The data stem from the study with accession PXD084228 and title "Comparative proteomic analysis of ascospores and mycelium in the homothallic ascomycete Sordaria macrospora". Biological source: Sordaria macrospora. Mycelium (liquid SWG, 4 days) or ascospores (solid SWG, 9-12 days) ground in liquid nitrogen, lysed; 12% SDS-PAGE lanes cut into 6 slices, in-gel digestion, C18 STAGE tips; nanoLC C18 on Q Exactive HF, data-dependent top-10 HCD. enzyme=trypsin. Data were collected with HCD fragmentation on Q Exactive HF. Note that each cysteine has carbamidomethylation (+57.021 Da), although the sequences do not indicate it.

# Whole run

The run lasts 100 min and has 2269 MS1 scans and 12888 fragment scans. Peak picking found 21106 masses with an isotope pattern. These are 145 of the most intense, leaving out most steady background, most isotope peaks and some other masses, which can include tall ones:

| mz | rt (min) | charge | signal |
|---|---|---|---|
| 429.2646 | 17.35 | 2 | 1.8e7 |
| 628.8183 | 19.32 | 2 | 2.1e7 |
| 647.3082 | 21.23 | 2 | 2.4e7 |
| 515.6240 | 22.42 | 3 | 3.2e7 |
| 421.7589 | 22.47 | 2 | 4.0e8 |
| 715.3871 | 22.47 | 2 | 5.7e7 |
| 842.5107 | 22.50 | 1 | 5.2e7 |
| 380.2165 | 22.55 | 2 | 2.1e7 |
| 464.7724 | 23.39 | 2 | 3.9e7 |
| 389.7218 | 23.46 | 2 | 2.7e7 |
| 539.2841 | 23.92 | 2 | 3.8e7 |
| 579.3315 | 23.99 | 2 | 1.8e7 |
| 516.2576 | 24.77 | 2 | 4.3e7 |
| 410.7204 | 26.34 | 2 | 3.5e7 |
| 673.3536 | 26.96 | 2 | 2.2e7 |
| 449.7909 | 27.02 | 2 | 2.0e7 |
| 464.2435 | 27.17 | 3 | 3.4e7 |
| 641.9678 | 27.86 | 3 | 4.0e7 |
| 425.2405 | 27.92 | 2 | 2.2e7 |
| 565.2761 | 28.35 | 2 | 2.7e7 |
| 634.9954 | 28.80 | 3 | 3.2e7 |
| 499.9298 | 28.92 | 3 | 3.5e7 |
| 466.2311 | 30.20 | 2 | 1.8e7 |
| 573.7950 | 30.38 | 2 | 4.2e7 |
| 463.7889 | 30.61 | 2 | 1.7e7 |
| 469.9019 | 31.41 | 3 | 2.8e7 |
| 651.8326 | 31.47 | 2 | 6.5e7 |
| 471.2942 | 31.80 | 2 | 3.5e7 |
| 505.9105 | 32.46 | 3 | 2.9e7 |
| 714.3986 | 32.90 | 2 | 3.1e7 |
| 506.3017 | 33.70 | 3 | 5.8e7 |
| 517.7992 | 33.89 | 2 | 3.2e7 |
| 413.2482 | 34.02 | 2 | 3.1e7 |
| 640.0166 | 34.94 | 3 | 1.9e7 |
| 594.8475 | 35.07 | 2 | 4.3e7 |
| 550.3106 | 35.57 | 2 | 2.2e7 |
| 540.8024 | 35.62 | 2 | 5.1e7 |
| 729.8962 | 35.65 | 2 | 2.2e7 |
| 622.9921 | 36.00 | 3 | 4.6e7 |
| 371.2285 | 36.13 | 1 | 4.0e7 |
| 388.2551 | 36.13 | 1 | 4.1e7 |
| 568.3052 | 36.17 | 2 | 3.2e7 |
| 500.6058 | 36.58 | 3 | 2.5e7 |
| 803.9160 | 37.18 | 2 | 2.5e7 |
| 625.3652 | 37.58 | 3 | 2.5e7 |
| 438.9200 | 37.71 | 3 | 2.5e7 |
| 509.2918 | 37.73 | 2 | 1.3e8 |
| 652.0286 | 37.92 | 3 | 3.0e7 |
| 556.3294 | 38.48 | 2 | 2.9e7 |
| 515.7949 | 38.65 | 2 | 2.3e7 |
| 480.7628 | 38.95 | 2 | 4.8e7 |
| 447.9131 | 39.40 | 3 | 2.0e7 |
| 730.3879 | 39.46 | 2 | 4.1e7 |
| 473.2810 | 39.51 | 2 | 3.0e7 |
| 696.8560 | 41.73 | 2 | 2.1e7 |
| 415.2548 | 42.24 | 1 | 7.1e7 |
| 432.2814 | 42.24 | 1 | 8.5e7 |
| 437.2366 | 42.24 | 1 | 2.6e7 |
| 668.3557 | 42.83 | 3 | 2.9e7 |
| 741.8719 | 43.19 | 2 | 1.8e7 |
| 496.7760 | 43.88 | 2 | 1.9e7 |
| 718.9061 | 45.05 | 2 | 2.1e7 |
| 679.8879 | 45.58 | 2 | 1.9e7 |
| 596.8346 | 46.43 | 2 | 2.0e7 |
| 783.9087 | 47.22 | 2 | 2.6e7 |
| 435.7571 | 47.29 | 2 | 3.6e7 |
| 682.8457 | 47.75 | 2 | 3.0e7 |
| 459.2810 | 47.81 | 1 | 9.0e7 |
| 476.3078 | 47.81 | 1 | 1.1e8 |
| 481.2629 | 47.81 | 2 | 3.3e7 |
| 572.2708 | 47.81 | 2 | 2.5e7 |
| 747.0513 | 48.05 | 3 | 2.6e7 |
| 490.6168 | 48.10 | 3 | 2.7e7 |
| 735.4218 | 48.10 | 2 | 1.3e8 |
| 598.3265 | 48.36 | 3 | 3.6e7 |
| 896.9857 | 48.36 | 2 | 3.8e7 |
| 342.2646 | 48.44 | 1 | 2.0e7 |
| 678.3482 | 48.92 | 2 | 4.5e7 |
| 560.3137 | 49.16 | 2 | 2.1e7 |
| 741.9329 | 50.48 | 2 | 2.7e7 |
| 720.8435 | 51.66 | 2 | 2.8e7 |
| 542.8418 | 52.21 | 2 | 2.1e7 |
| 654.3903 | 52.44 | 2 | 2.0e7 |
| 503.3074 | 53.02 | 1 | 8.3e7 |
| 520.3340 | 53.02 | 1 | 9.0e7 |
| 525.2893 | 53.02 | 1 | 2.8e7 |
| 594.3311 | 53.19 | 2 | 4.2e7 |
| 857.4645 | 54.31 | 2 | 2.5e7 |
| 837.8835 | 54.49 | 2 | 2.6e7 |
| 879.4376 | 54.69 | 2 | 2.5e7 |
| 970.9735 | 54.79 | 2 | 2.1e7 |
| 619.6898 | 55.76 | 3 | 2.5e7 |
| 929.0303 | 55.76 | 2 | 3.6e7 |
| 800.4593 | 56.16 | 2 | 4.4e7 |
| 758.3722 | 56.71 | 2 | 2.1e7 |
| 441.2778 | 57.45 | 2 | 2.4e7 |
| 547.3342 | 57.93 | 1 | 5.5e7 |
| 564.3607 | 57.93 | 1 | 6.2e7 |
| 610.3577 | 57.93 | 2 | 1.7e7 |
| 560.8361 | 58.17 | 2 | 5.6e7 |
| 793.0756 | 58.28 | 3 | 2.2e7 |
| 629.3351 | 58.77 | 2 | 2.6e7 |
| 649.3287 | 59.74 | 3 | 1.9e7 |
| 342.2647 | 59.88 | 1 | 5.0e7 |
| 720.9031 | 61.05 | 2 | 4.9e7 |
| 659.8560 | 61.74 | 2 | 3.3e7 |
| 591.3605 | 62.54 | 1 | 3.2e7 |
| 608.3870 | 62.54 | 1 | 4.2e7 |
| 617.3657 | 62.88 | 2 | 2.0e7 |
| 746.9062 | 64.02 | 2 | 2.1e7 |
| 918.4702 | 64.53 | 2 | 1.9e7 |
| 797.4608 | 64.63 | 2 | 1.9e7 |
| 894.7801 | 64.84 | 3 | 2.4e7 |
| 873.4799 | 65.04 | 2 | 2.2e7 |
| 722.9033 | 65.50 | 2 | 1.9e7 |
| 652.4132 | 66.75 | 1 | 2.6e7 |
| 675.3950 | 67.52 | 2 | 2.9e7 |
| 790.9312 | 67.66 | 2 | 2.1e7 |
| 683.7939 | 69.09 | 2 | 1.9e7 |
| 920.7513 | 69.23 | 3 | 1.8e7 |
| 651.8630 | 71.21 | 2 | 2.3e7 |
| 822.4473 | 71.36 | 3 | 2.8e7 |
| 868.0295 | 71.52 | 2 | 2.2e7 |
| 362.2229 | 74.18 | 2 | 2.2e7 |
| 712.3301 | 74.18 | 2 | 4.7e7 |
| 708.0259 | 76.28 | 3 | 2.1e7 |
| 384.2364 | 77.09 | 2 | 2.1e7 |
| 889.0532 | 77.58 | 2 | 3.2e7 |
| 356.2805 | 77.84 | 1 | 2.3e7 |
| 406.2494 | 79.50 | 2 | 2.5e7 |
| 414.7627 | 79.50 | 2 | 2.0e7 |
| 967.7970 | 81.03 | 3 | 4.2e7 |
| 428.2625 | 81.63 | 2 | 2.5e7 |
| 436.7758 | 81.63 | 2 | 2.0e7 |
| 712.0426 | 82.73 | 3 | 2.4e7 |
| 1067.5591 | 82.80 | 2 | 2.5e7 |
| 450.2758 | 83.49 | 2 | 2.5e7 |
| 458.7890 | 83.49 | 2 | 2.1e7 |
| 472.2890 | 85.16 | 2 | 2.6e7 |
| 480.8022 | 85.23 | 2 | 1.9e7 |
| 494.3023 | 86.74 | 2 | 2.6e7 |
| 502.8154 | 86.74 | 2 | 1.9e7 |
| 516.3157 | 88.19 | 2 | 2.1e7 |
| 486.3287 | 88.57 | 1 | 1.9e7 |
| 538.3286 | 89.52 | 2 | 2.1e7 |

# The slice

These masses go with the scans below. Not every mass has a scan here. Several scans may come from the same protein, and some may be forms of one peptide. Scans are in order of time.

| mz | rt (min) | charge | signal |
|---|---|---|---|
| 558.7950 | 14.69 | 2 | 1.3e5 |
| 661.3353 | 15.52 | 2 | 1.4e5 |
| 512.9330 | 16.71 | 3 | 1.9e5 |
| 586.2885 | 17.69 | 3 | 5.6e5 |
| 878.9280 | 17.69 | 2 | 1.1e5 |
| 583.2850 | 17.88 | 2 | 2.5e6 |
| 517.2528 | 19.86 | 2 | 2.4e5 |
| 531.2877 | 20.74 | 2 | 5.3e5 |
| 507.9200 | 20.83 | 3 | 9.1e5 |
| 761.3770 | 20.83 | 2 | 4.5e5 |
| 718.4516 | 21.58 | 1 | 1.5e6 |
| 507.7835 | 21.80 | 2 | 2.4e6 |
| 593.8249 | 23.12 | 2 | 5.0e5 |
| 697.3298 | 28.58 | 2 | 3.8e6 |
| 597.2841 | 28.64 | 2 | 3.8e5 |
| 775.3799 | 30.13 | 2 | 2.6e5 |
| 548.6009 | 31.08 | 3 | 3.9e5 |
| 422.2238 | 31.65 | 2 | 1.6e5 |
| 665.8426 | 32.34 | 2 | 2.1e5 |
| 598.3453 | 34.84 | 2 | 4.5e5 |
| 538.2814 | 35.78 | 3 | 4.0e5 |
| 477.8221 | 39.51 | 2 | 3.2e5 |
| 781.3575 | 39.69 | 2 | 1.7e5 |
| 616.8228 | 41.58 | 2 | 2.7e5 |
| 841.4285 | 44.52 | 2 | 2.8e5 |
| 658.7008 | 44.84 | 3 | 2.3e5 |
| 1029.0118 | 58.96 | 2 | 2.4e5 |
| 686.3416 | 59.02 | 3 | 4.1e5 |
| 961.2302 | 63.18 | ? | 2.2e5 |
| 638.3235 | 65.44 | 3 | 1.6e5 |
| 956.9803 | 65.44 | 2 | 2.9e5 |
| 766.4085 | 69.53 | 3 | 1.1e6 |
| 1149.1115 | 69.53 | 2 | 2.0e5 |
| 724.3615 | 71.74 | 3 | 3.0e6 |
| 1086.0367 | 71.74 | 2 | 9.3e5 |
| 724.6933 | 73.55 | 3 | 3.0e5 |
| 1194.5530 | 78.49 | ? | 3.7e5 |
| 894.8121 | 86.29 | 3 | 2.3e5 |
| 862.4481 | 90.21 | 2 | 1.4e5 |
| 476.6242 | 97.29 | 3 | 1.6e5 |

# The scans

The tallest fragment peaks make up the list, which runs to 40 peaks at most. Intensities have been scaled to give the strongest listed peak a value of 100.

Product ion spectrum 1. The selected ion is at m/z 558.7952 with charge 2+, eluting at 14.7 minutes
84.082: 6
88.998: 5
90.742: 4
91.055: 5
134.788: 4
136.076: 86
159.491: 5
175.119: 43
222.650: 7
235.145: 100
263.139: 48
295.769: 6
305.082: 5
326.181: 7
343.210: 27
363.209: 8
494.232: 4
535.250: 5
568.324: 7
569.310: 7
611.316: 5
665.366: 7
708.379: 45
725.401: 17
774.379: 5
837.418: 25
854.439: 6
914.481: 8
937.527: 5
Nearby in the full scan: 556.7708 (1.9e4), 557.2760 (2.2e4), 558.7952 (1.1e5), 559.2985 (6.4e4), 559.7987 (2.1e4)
Peptide: YVEPERPAR
How sure: 0.98
Other contenders: none
Interpreted peaks: 136.076 -> immonium Y, 175.119 -> y1, 235.145 -> a2, 263.139 -> b2, 326.181 -> y3-NH3, 343.210 -> y3, 363.209 -> y6++, 611.316 -> y5-NH3, 708.379 -> y6-NH3, 725.401 -> y6, 774.379 -> b6, 837.418 -> y7-NH3, 854.439 -> y7

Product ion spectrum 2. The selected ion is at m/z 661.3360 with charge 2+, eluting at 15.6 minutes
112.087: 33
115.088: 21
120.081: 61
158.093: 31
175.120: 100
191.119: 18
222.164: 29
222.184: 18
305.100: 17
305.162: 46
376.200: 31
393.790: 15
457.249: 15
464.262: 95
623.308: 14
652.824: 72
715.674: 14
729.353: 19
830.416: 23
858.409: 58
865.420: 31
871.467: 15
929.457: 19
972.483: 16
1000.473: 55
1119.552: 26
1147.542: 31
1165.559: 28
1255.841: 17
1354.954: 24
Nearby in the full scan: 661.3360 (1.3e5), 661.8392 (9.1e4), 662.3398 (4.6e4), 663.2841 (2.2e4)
Peptide: RSNVTGNEAAFR
How sure: 0.99
Other contenders: none
Interpreted peaks: 112.087 -> immonium R-NH3, 120.081 -> immonium F, 158.093 -> y1-NH3, 175.120 -> y1, 305.162 -> y2-NH3, 376.200 -> y3-NH3, 457.249 -> b4, 464.262 -> y4, 652.824 -> prec-NH3++, 729.353 -> b7, 830.416 -> a8, 858.409 -> b8, 865.420 -> y8, 929.457 -> b9, 972.483 -> a10, 1000.473 -> b10, 1119.552 -> a11, 1147.542 -> b11, 1165.559 -> y11

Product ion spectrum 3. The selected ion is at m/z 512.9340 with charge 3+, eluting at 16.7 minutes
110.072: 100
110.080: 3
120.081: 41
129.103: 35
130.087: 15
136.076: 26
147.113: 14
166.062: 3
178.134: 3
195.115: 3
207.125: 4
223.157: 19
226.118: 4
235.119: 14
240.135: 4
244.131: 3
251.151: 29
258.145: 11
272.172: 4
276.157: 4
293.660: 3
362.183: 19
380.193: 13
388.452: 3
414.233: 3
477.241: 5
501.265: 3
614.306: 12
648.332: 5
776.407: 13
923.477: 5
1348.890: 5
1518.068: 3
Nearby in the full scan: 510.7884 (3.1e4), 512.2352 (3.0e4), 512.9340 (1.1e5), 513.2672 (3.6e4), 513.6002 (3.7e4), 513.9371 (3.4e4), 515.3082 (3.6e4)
Peptide: HLEPHFSADKVEK
How sure: 0.99
Other contenders: none
Interpreted peaks: 110.072 -> immonium H, 120.081 -> immonium F, 129.103 -> y1-H2O, 130.087 -> y1-NH3, 147.113 -> y1, 207.125 -> internal PH-CO, 223.157 -> a2, 235.119 -> internal PH, 244.131 -> internal DK, 251.151 -> b2, 258.145 -> y2-H2O, 276.157 -> y2, 362.183 -> b3-H2O, 380.193 -> b3, 414.233 -> internal ADKV, 477.241 -> b4, 614.306 -> b5, 776.407 -> y7, 923.477 -> y8

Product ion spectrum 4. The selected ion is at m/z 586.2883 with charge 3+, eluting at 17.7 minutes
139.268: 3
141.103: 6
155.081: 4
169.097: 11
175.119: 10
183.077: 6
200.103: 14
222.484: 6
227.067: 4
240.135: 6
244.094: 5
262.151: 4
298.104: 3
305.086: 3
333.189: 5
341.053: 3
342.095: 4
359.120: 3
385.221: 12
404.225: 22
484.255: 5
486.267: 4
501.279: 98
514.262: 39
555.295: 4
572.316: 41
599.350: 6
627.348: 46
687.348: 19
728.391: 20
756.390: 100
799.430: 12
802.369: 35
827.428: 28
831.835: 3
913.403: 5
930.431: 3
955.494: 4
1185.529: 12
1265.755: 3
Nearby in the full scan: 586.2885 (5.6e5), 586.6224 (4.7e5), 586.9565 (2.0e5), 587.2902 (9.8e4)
Peptide: RVEELEAQDDAPAASR
How sure: 0.99
Other contenders: none
Interpreted peaks: 141.103 -> internal AP-CO, 169.097 -> internal AP, 175.119 -> y1, 200.103 -> internal AQ, 240.135 -> internal APA, 244.094 -> internal QD, 262.151 -> y2, 333.189 -> y3, 359.120 -> internal QDD, 385.221 -> b3, 404.225 -> y4, 484.255 -> y5-NH3, 486.267 -> a4, 501.279 -> y5, 514.262 -> b4, 555.295 -> y6-NH3, 572.316 -> y6, 599.350 -> a5, 627.348 -> b5, 687.348 -> y7, 728.391 -> a6, 756.390 -> b6, 799.430 -> a7, 802.369 -> y8, 827.428 -> b7, 913.403 -> y9-NH3, 930.431 -> y9, 955.494 -> b8

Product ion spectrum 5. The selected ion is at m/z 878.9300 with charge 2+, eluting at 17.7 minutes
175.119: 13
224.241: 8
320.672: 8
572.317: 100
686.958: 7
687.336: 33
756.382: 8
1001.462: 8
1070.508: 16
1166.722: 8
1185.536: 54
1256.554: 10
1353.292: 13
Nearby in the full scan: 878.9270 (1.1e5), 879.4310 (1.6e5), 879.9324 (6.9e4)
Same neutral mass as scan 4, at another charge and at about the same time. Recurring here: that scan's b6, y1, y6 and y7.
Peptide: RVEELEAQDDAPAASR
How sure: 0.90
Other contenders: none
Interpreted peaks: 175.119 -> y1, 572.317 -> y6, 687.336 -> y7, 756.382 -> b6, 1001.462 -> y10, 1070.508 -> b9, 1185.536 -> b10, 1256.554 -> b11

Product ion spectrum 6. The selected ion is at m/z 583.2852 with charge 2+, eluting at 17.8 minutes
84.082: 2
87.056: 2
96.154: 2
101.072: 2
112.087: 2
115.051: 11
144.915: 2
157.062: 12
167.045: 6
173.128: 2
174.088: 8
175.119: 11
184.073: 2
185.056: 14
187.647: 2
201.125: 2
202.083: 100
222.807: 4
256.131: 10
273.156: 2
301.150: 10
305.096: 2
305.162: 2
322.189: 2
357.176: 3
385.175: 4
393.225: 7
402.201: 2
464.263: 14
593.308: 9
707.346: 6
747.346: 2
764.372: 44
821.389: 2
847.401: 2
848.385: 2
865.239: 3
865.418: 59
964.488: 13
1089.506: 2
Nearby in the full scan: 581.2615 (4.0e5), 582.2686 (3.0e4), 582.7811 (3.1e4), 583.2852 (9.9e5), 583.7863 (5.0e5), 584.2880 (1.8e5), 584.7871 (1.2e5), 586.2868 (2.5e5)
Against scan 2, this peptide measures about 156.10 Da lighter. The peaks in common include that scan's y1, y4 and y8. Moved by the same mass: that scan's b4 to 301.150 (b3 here).
Peptide: SNVTGNEAAFR
How sure: 0.99
Other contenders: none
Interpreted peaks: 87.056 -> immonium N, 112.087 -> immonium R-NH3, 173.128 -> internal VT-CO, 174.088 -> a2, 175.119 -> y1, 184.073 -> b2-H2O, 185.056 -> b2-NH3, 201.125 -> internal VT, 202.083 -> b2, 273.156 -> a3, 301.150 -> b3, 305.162 -> y2-NH3, 322.189 -> y2, 385.175 -> b4-NH3, 393.225 -> y3, 402.201 -> b4, 464.263 -> y4, 593.308 -> y5, 707.346 -> y6, 747.346 -> y7-NH3, 764.372 -> y7, 847.401 -> y8-H2O, 848.385 -> y8-NH3, 865.418 -> y8, 964.488 -> y9

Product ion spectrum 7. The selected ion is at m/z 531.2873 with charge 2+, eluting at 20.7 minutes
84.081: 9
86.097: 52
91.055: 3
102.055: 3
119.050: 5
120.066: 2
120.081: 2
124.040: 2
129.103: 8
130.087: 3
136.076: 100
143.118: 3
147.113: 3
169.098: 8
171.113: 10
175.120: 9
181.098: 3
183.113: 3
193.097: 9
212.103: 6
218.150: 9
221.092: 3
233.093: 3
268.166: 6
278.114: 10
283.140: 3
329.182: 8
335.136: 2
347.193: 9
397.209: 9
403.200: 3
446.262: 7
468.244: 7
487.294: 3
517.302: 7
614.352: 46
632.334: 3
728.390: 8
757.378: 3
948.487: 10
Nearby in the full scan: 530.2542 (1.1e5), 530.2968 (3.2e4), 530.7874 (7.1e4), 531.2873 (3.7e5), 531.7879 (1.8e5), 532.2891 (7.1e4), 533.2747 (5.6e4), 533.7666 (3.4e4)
Peptide: LGYNPAVEAK
How sure: 0.99
Other contenders: none
Interpreted peaks: 84.081 -> immonium K-NH3, 86.097 -> immonium L/I, 102.055 -> immonium E, 129.103 -> y1-H2O, 130.087 -> y1-NH3, 136.076 -> immonium Y, 143.118 -> a2, 147.113 -> y1, 169.098 -> internal PA, 171.113 -> b2, 193.097 -> internal GY-CO, 212.103 -> internal NP, 218.150 -> y2, 221.092 -> internal GY, 268.166 -> internal PAV, 278.114 -> internal YN, 283.140 -> internal NPA, 329.182 -> y3-H2O, 335.136 -> internal GYN, 347.193 -> y3, 397.209 -> internal PAVE, 446.262 -> y4, 468.244 -> internal PAVEA, 517.302 -> y5, 614.352 -> y6, 728.390 -> y7, 948.487 -> y9

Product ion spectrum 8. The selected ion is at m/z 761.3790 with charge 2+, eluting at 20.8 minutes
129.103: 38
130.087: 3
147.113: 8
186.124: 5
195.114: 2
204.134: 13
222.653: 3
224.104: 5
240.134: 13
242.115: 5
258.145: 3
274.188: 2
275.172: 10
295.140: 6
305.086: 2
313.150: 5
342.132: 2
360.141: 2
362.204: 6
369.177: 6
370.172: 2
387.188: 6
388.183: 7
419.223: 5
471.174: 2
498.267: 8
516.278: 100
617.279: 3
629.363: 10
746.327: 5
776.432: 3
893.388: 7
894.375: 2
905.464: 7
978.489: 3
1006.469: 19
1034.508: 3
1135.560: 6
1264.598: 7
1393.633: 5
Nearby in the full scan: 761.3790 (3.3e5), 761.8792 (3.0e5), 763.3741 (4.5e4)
Peptide: KEETEEFIPGSAGK
How sure: 0.99
Other contenders: none
Interpreted peaks: 129.103 -> y1-H2O, 130.087 -> y1-NH3, 147.113 -> y1, 186.124 -> y2-H2O, 204.134 -> y2, 224.104 -> internal PGS-H2O, 240.134 -> b2-H2O, 242.115 -> internal PGS, 258.145 -> b2, 275.172 -> y3, 313.150 -> internal PGSA, 342.132 -> internal EET-H2O, 360.141 -> internal EET, 362.204 -> y4, 369.177 -> b3-H2O, 370.172 -> internal PGSAG, 387.188 -> b3, 419.223 -> y5, 498.267 -> y6-H2O, 516.278 -> y6, 617.279 -> b5, 629.363 -> y7, 746.327 -> b6, 776.432 -> y8, 893.388 -> b7, 905.464 -> y9, 1006.469 -> b8, 1034.508 -> y10, 1135.560 -> y11, 1264.598 -> y12, 1393.633 -> y13

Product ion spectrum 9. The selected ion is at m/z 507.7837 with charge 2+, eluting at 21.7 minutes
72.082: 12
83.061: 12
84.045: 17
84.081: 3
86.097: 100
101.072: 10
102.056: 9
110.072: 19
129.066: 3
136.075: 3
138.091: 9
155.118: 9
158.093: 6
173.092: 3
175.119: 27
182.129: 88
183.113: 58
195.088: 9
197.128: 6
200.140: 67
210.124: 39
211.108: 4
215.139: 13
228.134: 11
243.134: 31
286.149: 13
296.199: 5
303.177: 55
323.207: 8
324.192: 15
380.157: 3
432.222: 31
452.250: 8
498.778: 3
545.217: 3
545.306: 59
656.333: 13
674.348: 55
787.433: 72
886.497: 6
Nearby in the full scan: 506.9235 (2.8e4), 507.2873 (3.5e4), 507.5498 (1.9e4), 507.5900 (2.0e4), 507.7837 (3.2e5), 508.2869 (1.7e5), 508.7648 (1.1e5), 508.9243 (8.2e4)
Peptide: QVLEIEQR
How sure: 0.99
Other contenders: none
Interpreted peaks: 72.082 -> immonium V, 84.045 -> immonium E-H2O, 86.097 -> immonium L/I, 101.072 -> a1, 102.056 -> immonium E, 158.093 -> y1-NH3, 175.119 -> y1, 200.140 -> a2, 210.124 -> b2-H2O, 211.108 -> b2-NH3, 215.139 -> internal LE-CO, 228.134 -> b2, 243.134 -> internal LE, 286.149 -> y2-NH3, 303.177 -> y2, 323.207 -> b3-H2O, 324.192 -> b3-NH3, 432.222 -> y3, 452.250 -> b4-H2O, 498.778 -> prec-H2O++, 545.306 -> y4, 656.333 -> y5-H2O, 674.348 -> y5, 787.433 -> y6, 886.497 -> y7

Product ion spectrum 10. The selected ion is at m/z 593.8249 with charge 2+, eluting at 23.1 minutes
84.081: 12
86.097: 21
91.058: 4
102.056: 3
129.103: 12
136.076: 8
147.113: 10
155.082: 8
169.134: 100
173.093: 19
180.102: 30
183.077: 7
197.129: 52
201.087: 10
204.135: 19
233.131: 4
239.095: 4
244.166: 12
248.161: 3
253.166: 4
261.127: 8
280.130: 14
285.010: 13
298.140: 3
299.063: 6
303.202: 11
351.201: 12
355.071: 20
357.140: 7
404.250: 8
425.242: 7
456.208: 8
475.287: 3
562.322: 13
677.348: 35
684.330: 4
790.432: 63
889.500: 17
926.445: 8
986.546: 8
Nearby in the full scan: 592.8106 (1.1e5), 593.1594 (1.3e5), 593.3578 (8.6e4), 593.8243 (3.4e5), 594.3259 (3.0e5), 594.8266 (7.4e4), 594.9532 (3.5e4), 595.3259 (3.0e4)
Peptide: EAPVIDSATVGK
How sure: 0.99
Other contenders: none
Interpreted peaks: 84.081 -> immonium K-NH3, 86.097 -> immonium L/I, 102.056 -> a1, 129.103 -> y1-H2O, 147.113 -> y1, 169.134 -> internal PV-CO, 173.093 -> a2, 183.077 -> b2-H2O, 197.129 -> internal PV, 201.087 -> b2, 204.135 -> y2, 280.130 -> b3-H2O, 298.140 -> b3, 303.202 -> y3, 404.250 -> y4, 425.242 -> internal PVID, 475.287 -> y5, 562.322 -> y6, 677.348 -> y7, 790.432 -> y8, 889.500 -> y9, 986.546 -> y10

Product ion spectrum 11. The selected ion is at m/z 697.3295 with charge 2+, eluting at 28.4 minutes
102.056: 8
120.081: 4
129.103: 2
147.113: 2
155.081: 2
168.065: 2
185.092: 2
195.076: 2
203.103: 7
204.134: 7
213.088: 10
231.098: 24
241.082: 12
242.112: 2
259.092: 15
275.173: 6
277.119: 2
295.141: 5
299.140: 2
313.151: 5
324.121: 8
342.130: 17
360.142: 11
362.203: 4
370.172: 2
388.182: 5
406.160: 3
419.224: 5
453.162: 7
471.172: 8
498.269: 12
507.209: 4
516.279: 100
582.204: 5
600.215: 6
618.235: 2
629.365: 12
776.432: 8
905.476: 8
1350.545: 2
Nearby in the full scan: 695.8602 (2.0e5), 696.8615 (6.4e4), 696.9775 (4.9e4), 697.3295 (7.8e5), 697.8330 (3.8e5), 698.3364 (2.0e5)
Against scan 8, the neutral mass is about 128.10 Da lighter. Shared peaks include scan 8's y2, y3, y4, y5, y6, y7, y8 and y9. Shifted by that mass: scan 8's b3 to 259.092 (b2 here), b6 to 618.235 (b5 here).
Peptide: EETEEFIPGSAGK
How sure: 0.99
Other contenders: none
Interpreted peaks: 102.056 -> a1, 120.081 -> immonium F, 129.103 -> y1-H2O, 147.113 -> y1, 155.081 -> internal PG, 204.134 -> y2, 231.098 -> a2, 241.082 -> b2-H2O, 242.112 -> internal PGS, 259.092 -> b2, 275.173 -> y3, 277.119 -> internal EF, 313.151 -> internal PGSA, 342.130 -> b3-H2O, 360.142 -> b3, 362.203 -> y4, 370.172 -> internal PGSAG, 406.160 -> internal EEF, 419.224 -> y5, 471.172 -> b4-H2O, 498.269 -> y6-H2O, 507.209 -> internal TEEF, 516.279 -> y6, 600.215 -> b5-H2O, 618.235 -> b5, 629.365 -> y7, 776.432 -> y8, 905.476 -> y9

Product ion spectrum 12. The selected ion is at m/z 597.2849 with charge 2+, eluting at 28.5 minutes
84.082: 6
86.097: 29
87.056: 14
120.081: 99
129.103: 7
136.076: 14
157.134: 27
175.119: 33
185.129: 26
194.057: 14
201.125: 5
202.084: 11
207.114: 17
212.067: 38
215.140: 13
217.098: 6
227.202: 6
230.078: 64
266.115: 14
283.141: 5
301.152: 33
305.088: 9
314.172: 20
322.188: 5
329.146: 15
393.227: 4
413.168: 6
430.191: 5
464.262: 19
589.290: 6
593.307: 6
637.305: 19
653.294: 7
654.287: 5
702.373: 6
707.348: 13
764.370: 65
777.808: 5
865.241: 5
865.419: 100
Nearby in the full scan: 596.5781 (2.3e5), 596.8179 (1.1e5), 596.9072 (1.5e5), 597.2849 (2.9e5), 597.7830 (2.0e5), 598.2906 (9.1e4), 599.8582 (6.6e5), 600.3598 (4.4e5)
Against scan 6, the neutral mass is about 28.00 Da heavier. The peaks in common include that scan's y1, y2, y3, y4, y5, y6, y7 and y8. Shifted by that mass: scan 6's b2 to 230.078, b3 to 329.146, b4 to 430.191.
Peptide: [Formyl]-SNVTGNEAAFR
How sure: 0.90
Other contenders: none
Interpreted peaks: 87.056 -> immonium N, 120.081 -> immonium F, 175.119 -> y1, 201.125 -> internal VT, 202.084 -> a2, 212.067 -> b2-H2O, 230.078 -> b2, 301.152 -> a3, 322.188 -> y2, 329.146 -> b3, 393.227 -> y3, 413.168 -> b4-NH3, 430.191 -> b4, 464.262 -> y4, 593.307 -> y5, 707.348 -> y6, 764.370 -> y7, 865.419 -> y8

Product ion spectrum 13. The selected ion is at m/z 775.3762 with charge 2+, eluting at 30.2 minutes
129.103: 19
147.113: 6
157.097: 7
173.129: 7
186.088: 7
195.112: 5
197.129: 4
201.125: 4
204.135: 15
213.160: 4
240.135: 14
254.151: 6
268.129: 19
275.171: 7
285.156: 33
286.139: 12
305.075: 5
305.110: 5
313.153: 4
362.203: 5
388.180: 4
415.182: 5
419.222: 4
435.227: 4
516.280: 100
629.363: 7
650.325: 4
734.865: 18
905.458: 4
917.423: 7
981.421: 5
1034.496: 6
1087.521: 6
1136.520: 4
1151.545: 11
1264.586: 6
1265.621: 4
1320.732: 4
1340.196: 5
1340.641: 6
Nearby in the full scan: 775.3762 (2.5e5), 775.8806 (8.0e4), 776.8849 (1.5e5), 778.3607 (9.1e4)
Against scan 8, the neutral mass is about 27.99 Da heavier. Recurring here: that scan's y3, y4, y5, y6, y7, y9, y10 and y12. Shifted by that mass: scan 8's b2 to 286.139, b3 to 415.182.
Peptide: [Formyl]-KEETEEFIPGSAGK
How sure: 0.85
Other contenders: none
Interpreted peaks: 129.103 -> a1, 147.113 -> y1, 157.097 -> b1, 204.135 -> y2, 268.129 -> b2-H2O, 275.171 -> y3, 286.139 -> b2, 362.203 -> y4, 415.182 -> b3, 419.222 -> y5, 516.280 -> y6, 629.363 -> y7, 905.458 -> y9, 1034.496 -> y10, 1264.586 -> y12

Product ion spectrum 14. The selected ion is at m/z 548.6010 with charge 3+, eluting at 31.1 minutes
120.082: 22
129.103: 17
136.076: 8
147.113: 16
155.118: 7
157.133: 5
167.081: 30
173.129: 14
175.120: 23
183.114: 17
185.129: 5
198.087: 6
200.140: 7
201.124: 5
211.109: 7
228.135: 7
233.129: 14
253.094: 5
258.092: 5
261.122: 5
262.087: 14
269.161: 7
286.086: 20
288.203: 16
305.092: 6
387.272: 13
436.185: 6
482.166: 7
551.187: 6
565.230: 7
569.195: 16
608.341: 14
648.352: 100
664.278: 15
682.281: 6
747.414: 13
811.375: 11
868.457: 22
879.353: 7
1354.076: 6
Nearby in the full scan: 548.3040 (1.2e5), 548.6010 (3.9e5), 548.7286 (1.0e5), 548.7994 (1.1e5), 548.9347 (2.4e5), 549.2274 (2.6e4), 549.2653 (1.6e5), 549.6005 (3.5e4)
Peptide: DNHDSIGGTVTCVIR
How sure: 0.99
Other contenders: none
Interpreted peaks: 173.129 -> internal SI-CO, 175.120 -> y1, 183.114 -> internal SI-H2O, 201.124 -> internal SI, 228.135 -> internal IGG, 253.094 -> internal HD, 262.087 -> internal TC, 288.203 -> y2, 387.272 -> y3, 482.166 -> b4, 551.187 -> b5-H2O, 569.195 -> b5, 648.352 -> y5, 664.278 -> b6-H2O, 682.281 -> b6, 747.414 -> y6, 879.353 -> b9-H2O

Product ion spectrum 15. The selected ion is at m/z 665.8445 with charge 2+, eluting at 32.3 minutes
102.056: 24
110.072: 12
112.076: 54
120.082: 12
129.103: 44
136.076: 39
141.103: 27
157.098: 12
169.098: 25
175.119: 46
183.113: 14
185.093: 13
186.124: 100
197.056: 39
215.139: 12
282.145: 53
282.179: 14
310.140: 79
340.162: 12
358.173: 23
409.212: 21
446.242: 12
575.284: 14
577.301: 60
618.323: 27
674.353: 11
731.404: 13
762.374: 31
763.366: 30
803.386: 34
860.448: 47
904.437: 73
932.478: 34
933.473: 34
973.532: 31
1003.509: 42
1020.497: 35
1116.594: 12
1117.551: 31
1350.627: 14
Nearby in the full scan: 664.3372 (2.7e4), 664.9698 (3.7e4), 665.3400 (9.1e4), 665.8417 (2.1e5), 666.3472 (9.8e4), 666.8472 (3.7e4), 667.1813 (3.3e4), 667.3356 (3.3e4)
Peptide: NVPSGLGEPAFDK
How sure: 0.85
Other contenders: none
Interpreted peaks: 102.056 -> immonium E, 120.082 -> immonium F, 129.103 -> y1-H2O, 186.124 -> a2, 409.212 -> y3, 577.301 -> y5, 763.366 -> y7, 933.473 -> y9, 1020.497 -> y10, 1117.551 -> y11

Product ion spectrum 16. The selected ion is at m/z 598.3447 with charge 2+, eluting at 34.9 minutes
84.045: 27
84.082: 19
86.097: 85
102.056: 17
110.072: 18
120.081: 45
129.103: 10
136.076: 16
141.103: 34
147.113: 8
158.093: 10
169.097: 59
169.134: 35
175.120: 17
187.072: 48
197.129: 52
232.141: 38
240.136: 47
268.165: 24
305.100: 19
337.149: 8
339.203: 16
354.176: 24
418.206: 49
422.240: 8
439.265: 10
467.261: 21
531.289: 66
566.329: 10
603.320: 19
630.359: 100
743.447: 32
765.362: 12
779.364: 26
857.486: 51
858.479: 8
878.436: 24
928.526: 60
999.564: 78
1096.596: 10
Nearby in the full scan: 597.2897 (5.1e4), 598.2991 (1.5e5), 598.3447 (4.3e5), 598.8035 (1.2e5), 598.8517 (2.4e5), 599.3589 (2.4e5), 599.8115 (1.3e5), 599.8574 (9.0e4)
Peptide: VPAANLVLGEGR
How sure: 0.99
Other contenders: none
Interpreted peaks: 84.045 -> immonium E-H2O, 86.097 -> immonium L/I, 102.056 -> immonium E, 141.103 -> internal PA-CO, 158.093 -> y1-NH3, 169.097 -> internal PA, 169.134 -> a2, 175.120 -> y1, 187.072 -> internal GE, 197.129 -> b2, 232.141 -> y2, 240.136 -> internal PAA, 268.165 -> b3, 339.203 -> b4, 354.176 -> internal PAAN, 418.206 -> y4, 467.261 -> internal PAANL, 531.289 -> y5, 566.329 -> b6, 630.359 -> y6, 743.447 -> y7, 857.486 -> y8, 928.526 -> y9, 999.564 -> y10

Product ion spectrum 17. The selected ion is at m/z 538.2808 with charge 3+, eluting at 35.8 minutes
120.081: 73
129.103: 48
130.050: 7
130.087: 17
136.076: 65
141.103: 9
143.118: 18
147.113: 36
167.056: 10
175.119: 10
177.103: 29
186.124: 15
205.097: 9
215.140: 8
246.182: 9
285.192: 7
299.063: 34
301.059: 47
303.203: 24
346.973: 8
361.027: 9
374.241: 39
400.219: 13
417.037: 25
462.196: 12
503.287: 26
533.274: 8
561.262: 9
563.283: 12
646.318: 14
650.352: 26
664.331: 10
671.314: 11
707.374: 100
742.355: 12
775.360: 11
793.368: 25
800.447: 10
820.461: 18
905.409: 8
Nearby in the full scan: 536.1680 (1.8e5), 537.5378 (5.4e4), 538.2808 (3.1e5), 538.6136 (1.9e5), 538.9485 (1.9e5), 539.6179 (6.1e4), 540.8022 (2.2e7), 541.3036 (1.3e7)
Peptide: GKVDYTELGFEAGVK
How sure: 0.99
Other contenders: none
Interpreted peaks: 120.081 -> immonium F, 129.103 -> y1-H2O, 130.087 -> y1-NH3, 136.076 -> immonium Y, 147.113 -> y1, 177.103 -> internal GF-CO, 186.124 -> b2, 205.097 -> internal GF, 246.182 -> y2, 285.192 -> b3, 303.203 -> y3, 374.241 -> y4, 400.219 -> b4, 503.287 -> y5, 563.283 -> b5, 646.318 -> b6-H2O, 650.352 -> y6, 664.331 -> b6, 707.374 -> y7, 775.360 -> b7-H2O, 793.368 -> b7, 820.461 -> y8

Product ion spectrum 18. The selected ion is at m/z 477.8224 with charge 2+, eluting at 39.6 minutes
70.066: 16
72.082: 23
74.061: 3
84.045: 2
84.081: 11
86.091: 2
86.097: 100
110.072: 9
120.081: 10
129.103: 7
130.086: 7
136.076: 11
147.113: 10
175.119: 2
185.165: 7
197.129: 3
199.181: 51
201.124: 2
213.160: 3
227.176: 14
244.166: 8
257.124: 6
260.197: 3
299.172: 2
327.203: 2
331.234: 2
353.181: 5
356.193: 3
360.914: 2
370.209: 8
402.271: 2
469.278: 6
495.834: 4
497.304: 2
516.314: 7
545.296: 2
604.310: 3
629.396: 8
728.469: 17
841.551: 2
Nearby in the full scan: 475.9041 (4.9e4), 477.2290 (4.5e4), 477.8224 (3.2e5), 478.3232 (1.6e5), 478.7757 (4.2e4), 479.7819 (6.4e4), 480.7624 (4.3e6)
Peptide: LIVLNAAIK
How sure: 0.99
Other contenders: none
Interpreted peaks: 72.082 -> immonium V, 84.081 -> immonium K-NH3, 86.097 -> immonium L/I, 129.103 -> y1-H2O, 130.086 -> y1-NH3, 147.113 -> y1, 185.165 -> internal IV-CO, 199.181 -> a2, 213.160 -> internal IV, 227.176 -> b2, 257.124 -> internal NAA, 260.197 -> y2, 299.172 -> internal LNA, 327.203 -> internal VLN, 331.234 -> y3, 370.209 -> internal LNAA, 402.271 -> y4, 516.314 -> y5, 629.396 -> y6, 728.469 -> y7, 841.551 -> y8

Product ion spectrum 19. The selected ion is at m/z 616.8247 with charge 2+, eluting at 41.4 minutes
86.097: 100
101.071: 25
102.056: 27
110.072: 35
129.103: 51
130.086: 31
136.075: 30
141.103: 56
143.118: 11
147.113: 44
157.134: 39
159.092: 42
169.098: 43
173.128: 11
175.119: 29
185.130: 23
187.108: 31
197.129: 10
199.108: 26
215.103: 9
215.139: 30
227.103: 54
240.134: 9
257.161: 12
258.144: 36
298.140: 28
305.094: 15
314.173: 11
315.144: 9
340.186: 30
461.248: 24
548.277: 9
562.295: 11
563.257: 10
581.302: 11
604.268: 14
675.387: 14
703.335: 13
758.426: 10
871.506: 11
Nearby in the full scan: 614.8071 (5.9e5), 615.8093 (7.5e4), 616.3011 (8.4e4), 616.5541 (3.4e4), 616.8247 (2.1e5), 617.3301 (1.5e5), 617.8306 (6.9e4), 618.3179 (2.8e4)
Peptide: APEIM[Oxidation]LTWQK
How sure: 0.99
Other contenders: none
Interpreted peaks: 86.097 -> immonium L/I, 101.071 -> immonium Q, 102.056 -> immonium E, 129.103 -> y1-H2O, 130.086 -> y1-NH3, 141.103 -> a2, 147.113 -> y1, 159.092 -> immonium W, 169.098 -> b2, 197.129 -> internal LT-H2O, 199.108 -> internal PE-CO, 215.139 -> internal LT, 227.103 -> internal PE, 257.161 -> y2-H2O, 258.144 -> y2-NH3, 298.140 -> b3, 315.144 -> internal WQ, 340.186 -> internal PEI, 461.248 -> y3, 562.295 -> y4, 581.302 -> y9++, 675.387 -> y5, 758.426 -> y6-CH4SO, 871.506 -> y7-CH4SO

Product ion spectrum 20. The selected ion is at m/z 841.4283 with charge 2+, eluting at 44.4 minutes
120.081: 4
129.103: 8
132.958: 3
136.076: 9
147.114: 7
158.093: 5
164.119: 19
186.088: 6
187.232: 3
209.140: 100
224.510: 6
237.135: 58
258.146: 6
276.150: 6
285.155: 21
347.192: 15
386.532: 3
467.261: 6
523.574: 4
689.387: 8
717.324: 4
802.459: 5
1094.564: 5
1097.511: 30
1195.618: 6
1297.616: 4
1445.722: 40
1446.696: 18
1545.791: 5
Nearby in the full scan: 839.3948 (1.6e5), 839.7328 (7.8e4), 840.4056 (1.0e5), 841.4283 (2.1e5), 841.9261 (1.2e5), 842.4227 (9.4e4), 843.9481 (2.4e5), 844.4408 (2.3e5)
Peptide: HVSYTEYLTQLAEK
How sure: 0.99
Other contenders: none
Interpreted peaks: 129.103 -> y1-H2O, 136.076 -> immonium Y, 147.114 -> y1, 209.140 -> a2, 237.135 -> b2, 258.146 -> y2-H2O, 347.192 -> y3, 689.387 -> y6, 717.324 -> b6, 802.459 -> y7, 1094.564 -> y9, 1195.618 -> y10, 1445.722 -> y12

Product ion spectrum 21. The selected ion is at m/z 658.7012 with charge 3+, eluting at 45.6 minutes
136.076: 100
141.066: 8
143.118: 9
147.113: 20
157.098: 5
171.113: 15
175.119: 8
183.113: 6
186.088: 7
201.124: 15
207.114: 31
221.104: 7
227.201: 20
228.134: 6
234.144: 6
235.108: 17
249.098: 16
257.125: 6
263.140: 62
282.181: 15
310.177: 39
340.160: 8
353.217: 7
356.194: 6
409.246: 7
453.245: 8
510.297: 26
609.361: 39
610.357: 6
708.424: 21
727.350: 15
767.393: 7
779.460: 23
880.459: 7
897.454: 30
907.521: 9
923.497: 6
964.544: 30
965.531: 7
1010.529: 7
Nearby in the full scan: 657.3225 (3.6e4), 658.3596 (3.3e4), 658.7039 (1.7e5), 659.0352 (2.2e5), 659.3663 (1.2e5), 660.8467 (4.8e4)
Peptide: YALQHNLGLGGAAVVTVYK
How sure: 0.99
Other contenders: none
Interpreted peaks: 136.076 -> immonium Y, 143.118 -> internal LG-CO, 147.113 -> y1, 171.113 -> internal LG, 183.113 -> internal VT-H2O, 186.088 -> internal GGA, 201.124 -> internal VT, 207.114 -> a2, 228.134 -> internal NL, 235.108 -> b2, 257.125 -> internal GGAA, 263.140 -> internal VY, 310.177 -> y2, 409.246 -> y3, 510.297 -> y4, 609.361 -> y5, 708.424 -> y6, 727.350 -> b6, 779.460 -> y7, 897.454 -> b8, 907.521 -> y9, 964.544 -> y10, 1010.529 -> b9

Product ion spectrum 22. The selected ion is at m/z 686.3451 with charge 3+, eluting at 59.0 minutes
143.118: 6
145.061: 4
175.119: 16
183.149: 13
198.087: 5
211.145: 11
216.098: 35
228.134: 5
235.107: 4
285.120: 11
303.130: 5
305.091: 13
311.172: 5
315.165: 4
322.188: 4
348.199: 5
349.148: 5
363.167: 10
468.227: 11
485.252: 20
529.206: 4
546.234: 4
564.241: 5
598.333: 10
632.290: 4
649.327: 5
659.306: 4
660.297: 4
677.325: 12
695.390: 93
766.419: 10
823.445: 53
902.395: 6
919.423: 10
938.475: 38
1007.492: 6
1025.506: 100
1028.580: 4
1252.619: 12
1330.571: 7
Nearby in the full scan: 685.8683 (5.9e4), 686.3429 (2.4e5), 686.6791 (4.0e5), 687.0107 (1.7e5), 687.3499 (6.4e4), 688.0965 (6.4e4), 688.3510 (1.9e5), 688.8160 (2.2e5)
Peptide: TNFSGGIQGGISN[Deamidated]GAPIYFR
How sure: 0.99
Other contenders: none
Interpreted peaks: 145.061 -> internal SG, 175.119 -> y1, 183.149 -> internal PI-CO, 198.087 -> b2-H2O, 211.145 -> internal PI, 216.098 -> b2, 228.134 -> internal GGI, 235.107 -> internal FS, 315.165 -> internal SGGI, 322.188 -> y2, 348.199 -> y5++, 363.167 -> b3, 468.227 -> y3-NH3, 485.252 -> y3, 546.234 -> b6-H2O, 564.241 -> b6, 598.333 -> y4, 649.327 -> a7, 660.297 -> b7-NH3, 677.325 -> b7, 695.390 -> y5, 766.419 -> y6, 823.445 -> y7, 902.395 -> b10-NH3, 919.423 -> b10, 938.475 -> y8, 1007.492 -> y9-H2O, 1025.506 -> y9

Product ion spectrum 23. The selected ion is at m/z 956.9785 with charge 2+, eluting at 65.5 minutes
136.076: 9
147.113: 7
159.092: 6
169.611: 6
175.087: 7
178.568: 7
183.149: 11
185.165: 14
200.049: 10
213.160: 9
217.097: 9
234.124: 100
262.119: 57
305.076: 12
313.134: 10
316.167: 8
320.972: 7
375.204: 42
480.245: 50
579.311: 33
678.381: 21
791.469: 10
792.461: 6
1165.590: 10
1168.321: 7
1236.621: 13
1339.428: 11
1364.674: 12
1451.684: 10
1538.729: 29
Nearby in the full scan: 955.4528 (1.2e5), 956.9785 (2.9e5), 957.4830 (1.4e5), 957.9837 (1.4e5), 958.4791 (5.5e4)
Peptide: NFISSGAADCVLVVGFEK
How sure: 0.99
Other contenders: none
Interpreted peaks: 147.113 -> y1, 185.165 -> internal VL-CO, 213.160 -> internal VL, 234.124 -> a2, 262.119 -> b2, 375.204 -> b3, 480.245 -> y4, 579.311 -> y5, 678.381 -> y6, 791.469 -> y7, 1165.590 -> y10, 1236.621 -> y11, 1364.674 -> y13, 1538.729 -> y15

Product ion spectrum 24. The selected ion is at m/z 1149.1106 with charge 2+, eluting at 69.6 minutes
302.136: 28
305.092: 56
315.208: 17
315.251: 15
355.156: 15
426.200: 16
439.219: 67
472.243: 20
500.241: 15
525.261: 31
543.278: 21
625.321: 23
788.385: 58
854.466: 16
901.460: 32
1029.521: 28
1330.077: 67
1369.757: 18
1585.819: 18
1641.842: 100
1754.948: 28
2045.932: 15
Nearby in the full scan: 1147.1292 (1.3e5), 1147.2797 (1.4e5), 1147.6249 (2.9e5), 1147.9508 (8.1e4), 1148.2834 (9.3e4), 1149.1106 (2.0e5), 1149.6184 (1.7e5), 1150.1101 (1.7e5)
Peptide: AAVTEAIGSQNLLQIYSVYEK
How sure: 0.90
Other contenders: none
Interpreted peaks: 302.136 -> internal TEA, 439.219 -> y3, 472.243 -> b5, 525.261 -> b6-H2O, 543.278 -> b6, 625.321 -> y5, 788.385 -> y6, 901.460 -> y7, 1029.521 -> y8, 1369.757 -> y11, 1641.842 -> y14, 1754.948 -> y15

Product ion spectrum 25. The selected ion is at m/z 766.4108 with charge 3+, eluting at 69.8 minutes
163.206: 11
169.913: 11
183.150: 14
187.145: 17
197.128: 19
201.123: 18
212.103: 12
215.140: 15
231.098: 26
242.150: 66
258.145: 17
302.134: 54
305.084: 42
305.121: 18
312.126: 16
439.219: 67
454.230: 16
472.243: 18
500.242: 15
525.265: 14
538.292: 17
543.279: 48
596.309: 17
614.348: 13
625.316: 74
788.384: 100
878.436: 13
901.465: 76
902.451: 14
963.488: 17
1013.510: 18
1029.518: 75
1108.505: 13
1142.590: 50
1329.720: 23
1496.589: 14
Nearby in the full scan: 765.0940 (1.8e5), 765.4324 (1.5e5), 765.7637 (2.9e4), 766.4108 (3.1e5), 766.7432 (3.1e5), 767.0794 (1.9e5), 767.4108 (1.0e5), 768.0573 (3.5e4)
The same neutral mass as scan 24, in a different charge state and at about the same time. Shared peaks include scan 24's b5, b6, y3, y5, y6, y7 and y8.
Peptide: AAVTEAIGSQNLLQIYSVYEK
How sure: 0.99
Other contenders: none
Interpreted peaks: 201.123 -> internal VT, 231.098 -> internal TE, 242.150 -> b3, 258.145 -> y2-H2O, 302.134 -> internal TEA, 439.219 -> y3, 454.230 -> b5-H2O, 472.243 -> b5, 525.265 -> b6-H2O, 538.292 -> y4, 543.279 -> b6, 625.316 -> y5, 788.384 -> y6, 901.465 -> y7, 1029.518 -> y8, 1142.590 -> y9

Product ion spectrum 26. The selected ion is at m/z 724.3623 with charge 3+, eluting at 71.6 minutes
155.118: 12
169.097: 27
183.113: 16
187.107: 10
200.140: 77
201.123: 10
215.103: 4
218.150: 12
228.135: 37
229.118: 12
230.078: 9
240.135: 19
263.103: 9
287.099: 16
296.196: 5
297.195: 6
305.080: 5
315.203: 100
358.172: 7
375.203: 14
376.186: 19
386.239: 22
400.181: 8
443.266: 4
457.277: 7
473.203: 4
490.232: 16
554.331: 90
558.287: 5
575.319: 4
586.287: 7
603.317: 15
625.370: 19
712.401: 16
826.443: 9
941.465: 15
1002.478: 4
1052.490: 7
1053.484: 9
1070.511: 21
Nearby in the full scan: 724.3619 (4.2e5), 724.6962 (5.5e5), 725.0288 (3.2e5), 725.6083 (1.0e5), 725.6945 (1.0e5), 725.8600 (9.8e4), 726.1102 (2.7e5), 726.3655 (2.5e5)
Peptide: NLFDLLGNDVEDNSAPAAPAK
How sure: 0.99
Other contenders: none
Interpreted peaks: 169.097 -> internal AP, 187.107 -> internal DV-CO, 200.140 -> a2, 201.123 -> y2-NH3, 215.103 -> internal DV, 218.150 -> y2, 228.135 -> b2, 229.118 -> internal DL, 230.078 -> internal ND, 240.135 -> internal APA, 263.103 -> internal FD, 287.099 -> internal GND, 297.195 -> y3-H2O, 315.203 -> y3, 358.172 -> b3-NH3, 375.203 -> b3, 376.186 -> internal LFD, 386.239 -> y4, 400.181 -> internal LGND, 457.277 -> y5, 473.203 -> b4-NH3, 490.232 -> b4, 554.331 -> y6, 575.319 -> a5, 586.287 -> b5-NH3, 603.317 -> b5, 625.370 -> y7, 712.401 -> y8, 826.443 -> y9, 941.465 -> y10, 1052.490 -> y11-H2O, 1053.484 -> y11-NH3, 1070.511 -> y11

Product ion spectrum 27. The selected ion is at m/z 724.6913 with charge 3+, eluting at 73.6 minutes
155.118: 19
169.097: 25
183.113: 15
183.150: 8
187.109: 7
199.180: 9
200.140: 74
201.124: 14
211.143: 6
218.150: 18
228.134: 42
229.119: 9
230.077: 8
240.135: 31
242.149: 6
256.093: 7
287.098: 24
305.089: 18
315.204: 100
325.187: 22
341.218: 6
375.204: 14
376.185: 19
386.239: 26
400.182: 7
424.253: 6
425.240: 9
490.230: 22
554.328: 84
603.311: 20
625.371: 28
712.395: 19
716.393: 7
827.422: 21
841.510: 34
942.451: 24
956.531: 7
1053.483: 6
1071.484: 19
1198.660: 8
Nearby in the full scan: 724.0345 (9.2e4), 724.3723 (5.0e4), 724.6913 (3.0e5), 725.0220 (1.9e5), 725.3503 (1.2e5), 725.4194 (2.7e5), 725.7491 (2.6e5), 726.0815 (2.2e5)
Compared with scan 26, this peptide measures about 0.99 Da heavier. Shared peaks include scan 26's b4, b5, y2, y3, y4, y6, y7 and y8. Moved by the same mass: scan 26's y9 to 827.422, y10 to 942.451, y11 to 1071.484.
Peptide: NLFDLLGNDVEDN[Deamidated]SAPAAPAK
How sure: 0.99
Other contenders: none
Interpreted peaks: 169.097 -> internal AP, 200.140 -> a2, 201.124 -> y2-NH3, 218.150 -> y2, 228.134 -> b2, 229.119 -> internal DL, 230.077 -> internal ND, 240.135 -> internal APA, 287.098 -> internal GND, 315.204 -> y3, 375.204 -> b3, 376.185 -> internal LFD, 386.239 -> y4, 400.182 -> internal LGND, 490.230 -> b4, 554.328 -> y6, 603.311 -> b5, 625.371 -> y7, 712.395 -> y8, 716.393 -> b6, 827.422 -> y9, 942.451 -> y10, 1053.483 -> y11-H2O, 1071.484 -> y11

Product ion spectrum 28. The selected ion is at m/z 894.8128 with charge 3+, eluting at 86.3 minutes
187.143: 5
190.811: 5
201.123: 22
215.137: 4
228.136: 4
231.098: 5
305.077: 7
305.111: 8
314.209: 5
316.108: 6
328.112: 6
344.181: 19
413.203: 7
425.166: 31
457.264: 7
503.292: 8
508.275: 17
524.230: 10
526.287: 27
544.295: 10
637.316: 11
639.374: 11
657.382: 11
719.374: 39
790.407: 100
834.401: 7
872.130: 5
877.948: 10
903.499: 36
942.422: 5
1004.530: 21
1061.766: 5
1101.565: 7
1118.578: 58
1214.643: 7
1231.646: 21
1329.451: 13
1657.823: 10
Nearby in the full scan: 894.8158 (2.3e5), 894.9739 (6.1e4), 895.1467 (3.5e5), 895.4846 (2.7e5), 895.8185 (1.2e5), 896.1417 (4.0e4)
Peptide: SIITELLGTPPDDVINTIASENTLR
How sure: 0.99
Other contenders: none
Interpreted peaks: 187.143 -> internal IT-CO, 201.123 -> b2, 215.137 -> internal IT, 228.136 -> internal IN, 231.098 -> internal TE, 314.209 -> b3, 328.112 -> internal PDD, 344.181 -> internal ITE, 425.166 -> internal PPDD, 457.264 -> internal IITE, 503.292 -> y4, 526.287 -> b5-H2O, 544.295 -> b5, 637.316 -> internal PPDDVI, 639.374 -> b6-H2O, 657.382 -> b6, 719.374 -> y6, 790.407 -> y7, 877.948 -> y16++, 903.499 -> y8, 1004.530 -> y9, 1101.565 -> y10-NH3, 1118.578 -> y10, 1214.643 -> y11-NH3, 1231.646 -> y11, 1657.823 -> y15

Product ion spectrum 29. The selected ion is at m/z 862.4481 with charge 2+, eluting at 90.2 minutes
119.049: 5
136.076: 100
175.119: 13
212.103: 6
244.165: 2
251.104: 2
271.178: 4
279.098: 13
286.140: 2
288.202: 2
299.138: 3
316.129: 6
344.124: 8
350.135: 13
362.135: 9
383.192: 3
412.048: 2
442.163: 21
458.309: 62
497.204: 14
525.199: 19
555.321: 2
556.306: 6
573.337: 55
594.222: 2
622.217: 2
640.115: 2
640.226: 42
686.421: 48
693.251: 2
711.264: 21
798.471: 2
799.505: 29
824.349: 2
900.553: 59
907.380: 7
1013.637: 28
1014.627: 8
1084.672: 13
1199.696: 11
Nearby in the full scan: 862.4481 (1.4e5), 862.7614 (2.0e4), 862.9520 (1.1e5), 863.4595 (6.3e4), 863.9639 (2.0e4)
Peptide: not identified

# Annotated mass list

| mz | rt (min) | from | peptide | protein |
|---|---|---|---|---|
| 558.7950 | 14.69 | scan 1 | YVEPERPAR | Hyaluronan/mRNA-binding protein domain-containing protein (A0A8S8ZNC7) |
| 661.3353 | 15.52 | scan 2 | RSNVTGNEAAFR | Hyaluronan/mRNA-binding protein domain-containing protein (A0A8S8ZNC7) |
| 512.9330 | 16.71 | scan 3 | HLEPHFSADKVEK | 2-methylcitrate dehydratase (A0A8S8ZW27) |
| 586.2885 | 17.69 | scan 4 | RVEELEAQDDAPAASR | SGTA homodimerisation domain-containing protein (A0A8S8ZHQ7) |
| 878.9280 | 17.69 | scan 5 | RVEELEAQDDAPAASR | SGTA homodimerisation domain-containing protein (A0A8S8ZHQ7) |
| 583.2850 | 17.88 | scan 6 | SNVTGNEAAFR | Hyaluronan/mRNA-binding protein domain-containing protein (A0A8S8ZNC7) |
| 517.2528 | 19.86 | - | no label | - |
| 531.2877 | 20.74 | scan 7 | LGYNPAVEAK | propanoyl-CoA C-acyltransferase (A0A8S8ZMG0) |
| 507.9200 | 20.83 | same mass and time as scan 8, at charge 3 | KEETEEFIPGSAGK | Hyaluronan/mRNA-binding protein domain-containing protein (A0A8S8ZNC7) |
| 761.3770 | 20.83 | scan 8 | KEETEEFIPGSAGK | Hyaluronan/mRNA-binding protein domain-containing protein (A0A8S8ZNC7) |
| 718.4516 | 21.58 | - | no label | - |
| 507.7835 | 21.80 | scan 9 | QVLEIEQR | Hyaluronan/mRNA-binding protein domain-containing protein (A0A8S8ZNC7) |
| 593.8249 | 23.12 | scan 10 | EAPVIDSATVGK | propanoyl-CoA C-acyltransferase (A0A8S8ZMG0) |
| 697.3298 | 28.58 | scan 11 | EETEEFIPGSAGK | Hyaluronan/mRNA-binding protein domain-containing protein (A0A8S8ZNC7) |
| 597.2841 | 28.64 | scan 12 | [Formyl]-SNVTGNEAAFR | Hyaluronan/mRNA-binding protein domain-containing protein (A0A8S8ZNC7) |
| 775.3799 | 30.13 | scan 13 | [Formyl]-KEETEEFIPGSAGK | Hyaluronan/mRNA-binding protein domain-containing protein (A0A8S8ZNC7) |
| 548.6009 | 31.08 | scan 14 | DNHDSIGGTVTCVIR | Chorismate synthase (A0A8S8ZSF5) |
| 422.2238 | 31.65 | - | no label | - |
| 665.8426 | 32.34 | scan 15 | NVPSGLGEPAFDK | Chorismate synthase (A0A8S8ZSF5) |
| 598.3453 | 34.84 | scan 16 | VPAANLVLGEGR | Uncharacterized protein (A0A8S8ZYA4) |
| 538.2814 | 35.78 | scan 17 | GKVDYTELGFEAGVK | propanoyl-CoA C-acyltransferase (A0A8S8ZMG0) |
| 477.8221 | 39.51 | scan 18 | LIVLNAAIK | Uncharacterized protein (A0A8S8ZYA4) |
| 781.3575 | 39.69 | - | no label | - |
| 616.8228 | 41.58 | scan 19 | APEIM[Oxidation]LTWQK | Mitogen-activated protein kinase (A0A8S8ZEY7) |
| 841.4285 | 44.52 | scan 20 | HVSYTEYLTQLAEK | Hyaluronan/mRNA-binding protein domain-containing protein (A0A8S8ZNC7) |
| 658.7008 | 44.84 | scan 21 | YALQHNLGLGGAAVVTVYK | propanoyl-CoA C-acyltransferase (A0A8S8ZMG0) |
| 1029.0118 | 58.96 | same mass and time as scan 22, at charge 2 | TNFSGGIQGGISN[Deamidated]GAPIYFR | Chorismate synthase (A0A8S8ZSF5) |
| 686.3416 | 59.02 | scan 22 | TNFSGGIQGGISN[Deamidated]GAPIYFR | Chorismate synthase (A0A8S8ZSF5) |
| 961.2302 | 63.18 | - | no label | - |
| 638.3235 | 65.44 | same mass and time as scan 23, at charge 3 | NFISSGAADCVLVVGFEK | propanoyl-CoA C-acyltransferase (A0A8S8ZMG0) |
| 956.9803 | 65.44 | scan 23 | NFISSGAADCVLVVGFEK | propanoyl-CoA C-acyltransferase (A0A8S8ZMG0) |
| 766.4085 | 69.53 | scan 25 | AAVTEAIGSQNLLQIYSVYEK | SGTA homodimerisation domain-containing protein (A0A8S8ZHQ7) |
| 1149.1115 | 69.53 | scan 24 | AAVTEAIGSQNLLQIYSVYEK | SGTA homodimerisation domain-containing protein (A0A8S8ZHQ7) |
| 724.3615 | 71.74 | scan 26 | NLFDLLGNDVEDNSAPAAPAK | Hyaluronan/mRNA-binding protein domain-containing protein (A0A8S8ZNC7) |
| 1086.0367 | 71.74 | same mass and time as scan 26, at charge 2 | NLFDLLGNDVEDNSAPAAPAK | Hyaluronan/mRNA-binding protein domain-containing protein (A0A8S8ZNC7) |
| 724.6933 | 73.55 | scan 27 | NLFDLLGNDVEDN[Deamidated]SAPAAPAK | Hyaluronan/mRNA-binding protein domain-containing protein (A0A8S8ZNC7) |
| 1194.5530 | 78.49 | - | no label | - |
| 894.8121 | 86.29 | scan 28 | SIITELLGTPPDDVINTIASENTLR | Mitogen-activated protein kinase (A0A8S8ZEY7) |
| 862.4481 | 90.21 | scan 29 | no label | - |
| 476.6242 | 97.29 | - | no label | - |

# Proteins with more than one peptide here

- Scans 1, 2, 6, 8, 9, 11, 12, 13, 20, 26 and 27: 8 peptides of Hyaluronan/mRNA-binding protein domain-containing protein (SMACR_05296, A0A8S8ZNC7). These scans cover residues 7-27, 58-69, 176-189, 222-235 and 246-262 of its 320 residues.
- Scans 4, 5, 24 and 25: 2 peptides of SGTA homodimerisation domain-containing protein (SMACR_03770, A0A8S8ZHQ7). These scans cover residues 93-113 and 267-282 of its 410 residues.
- Scans 7, 10, 17, 21 and 23: 5 peptides of propanoyl-CoA C-acyltransferase (SMACR_08249, A0A8S8ZMG0). These scans cover residues 24-38, 98-115, 378-396, 402-413 and 417-426 of its 458 residues.
- Scans 14, 15 and 22: 3 peptides of Chorismate synthase (SMACR_04156, A0A8S8ZSF5). These scans cover residues 335-362 and 431-450 of its 548 residues.
- Scans 16 and 18: 2 peptides of Uncharacterized protein (SMACR_07559, A0A8S8ZYA4). These scans cover residues 248-259 and 328-336 of its 451 residues.
- Scans 19 and 28: 2 peptides of Mitogen-activated protein kinase (SMACR_09127, A0A8S8ZEY7). These scans cover residues 181-190 and 224-248 of its 357 residues.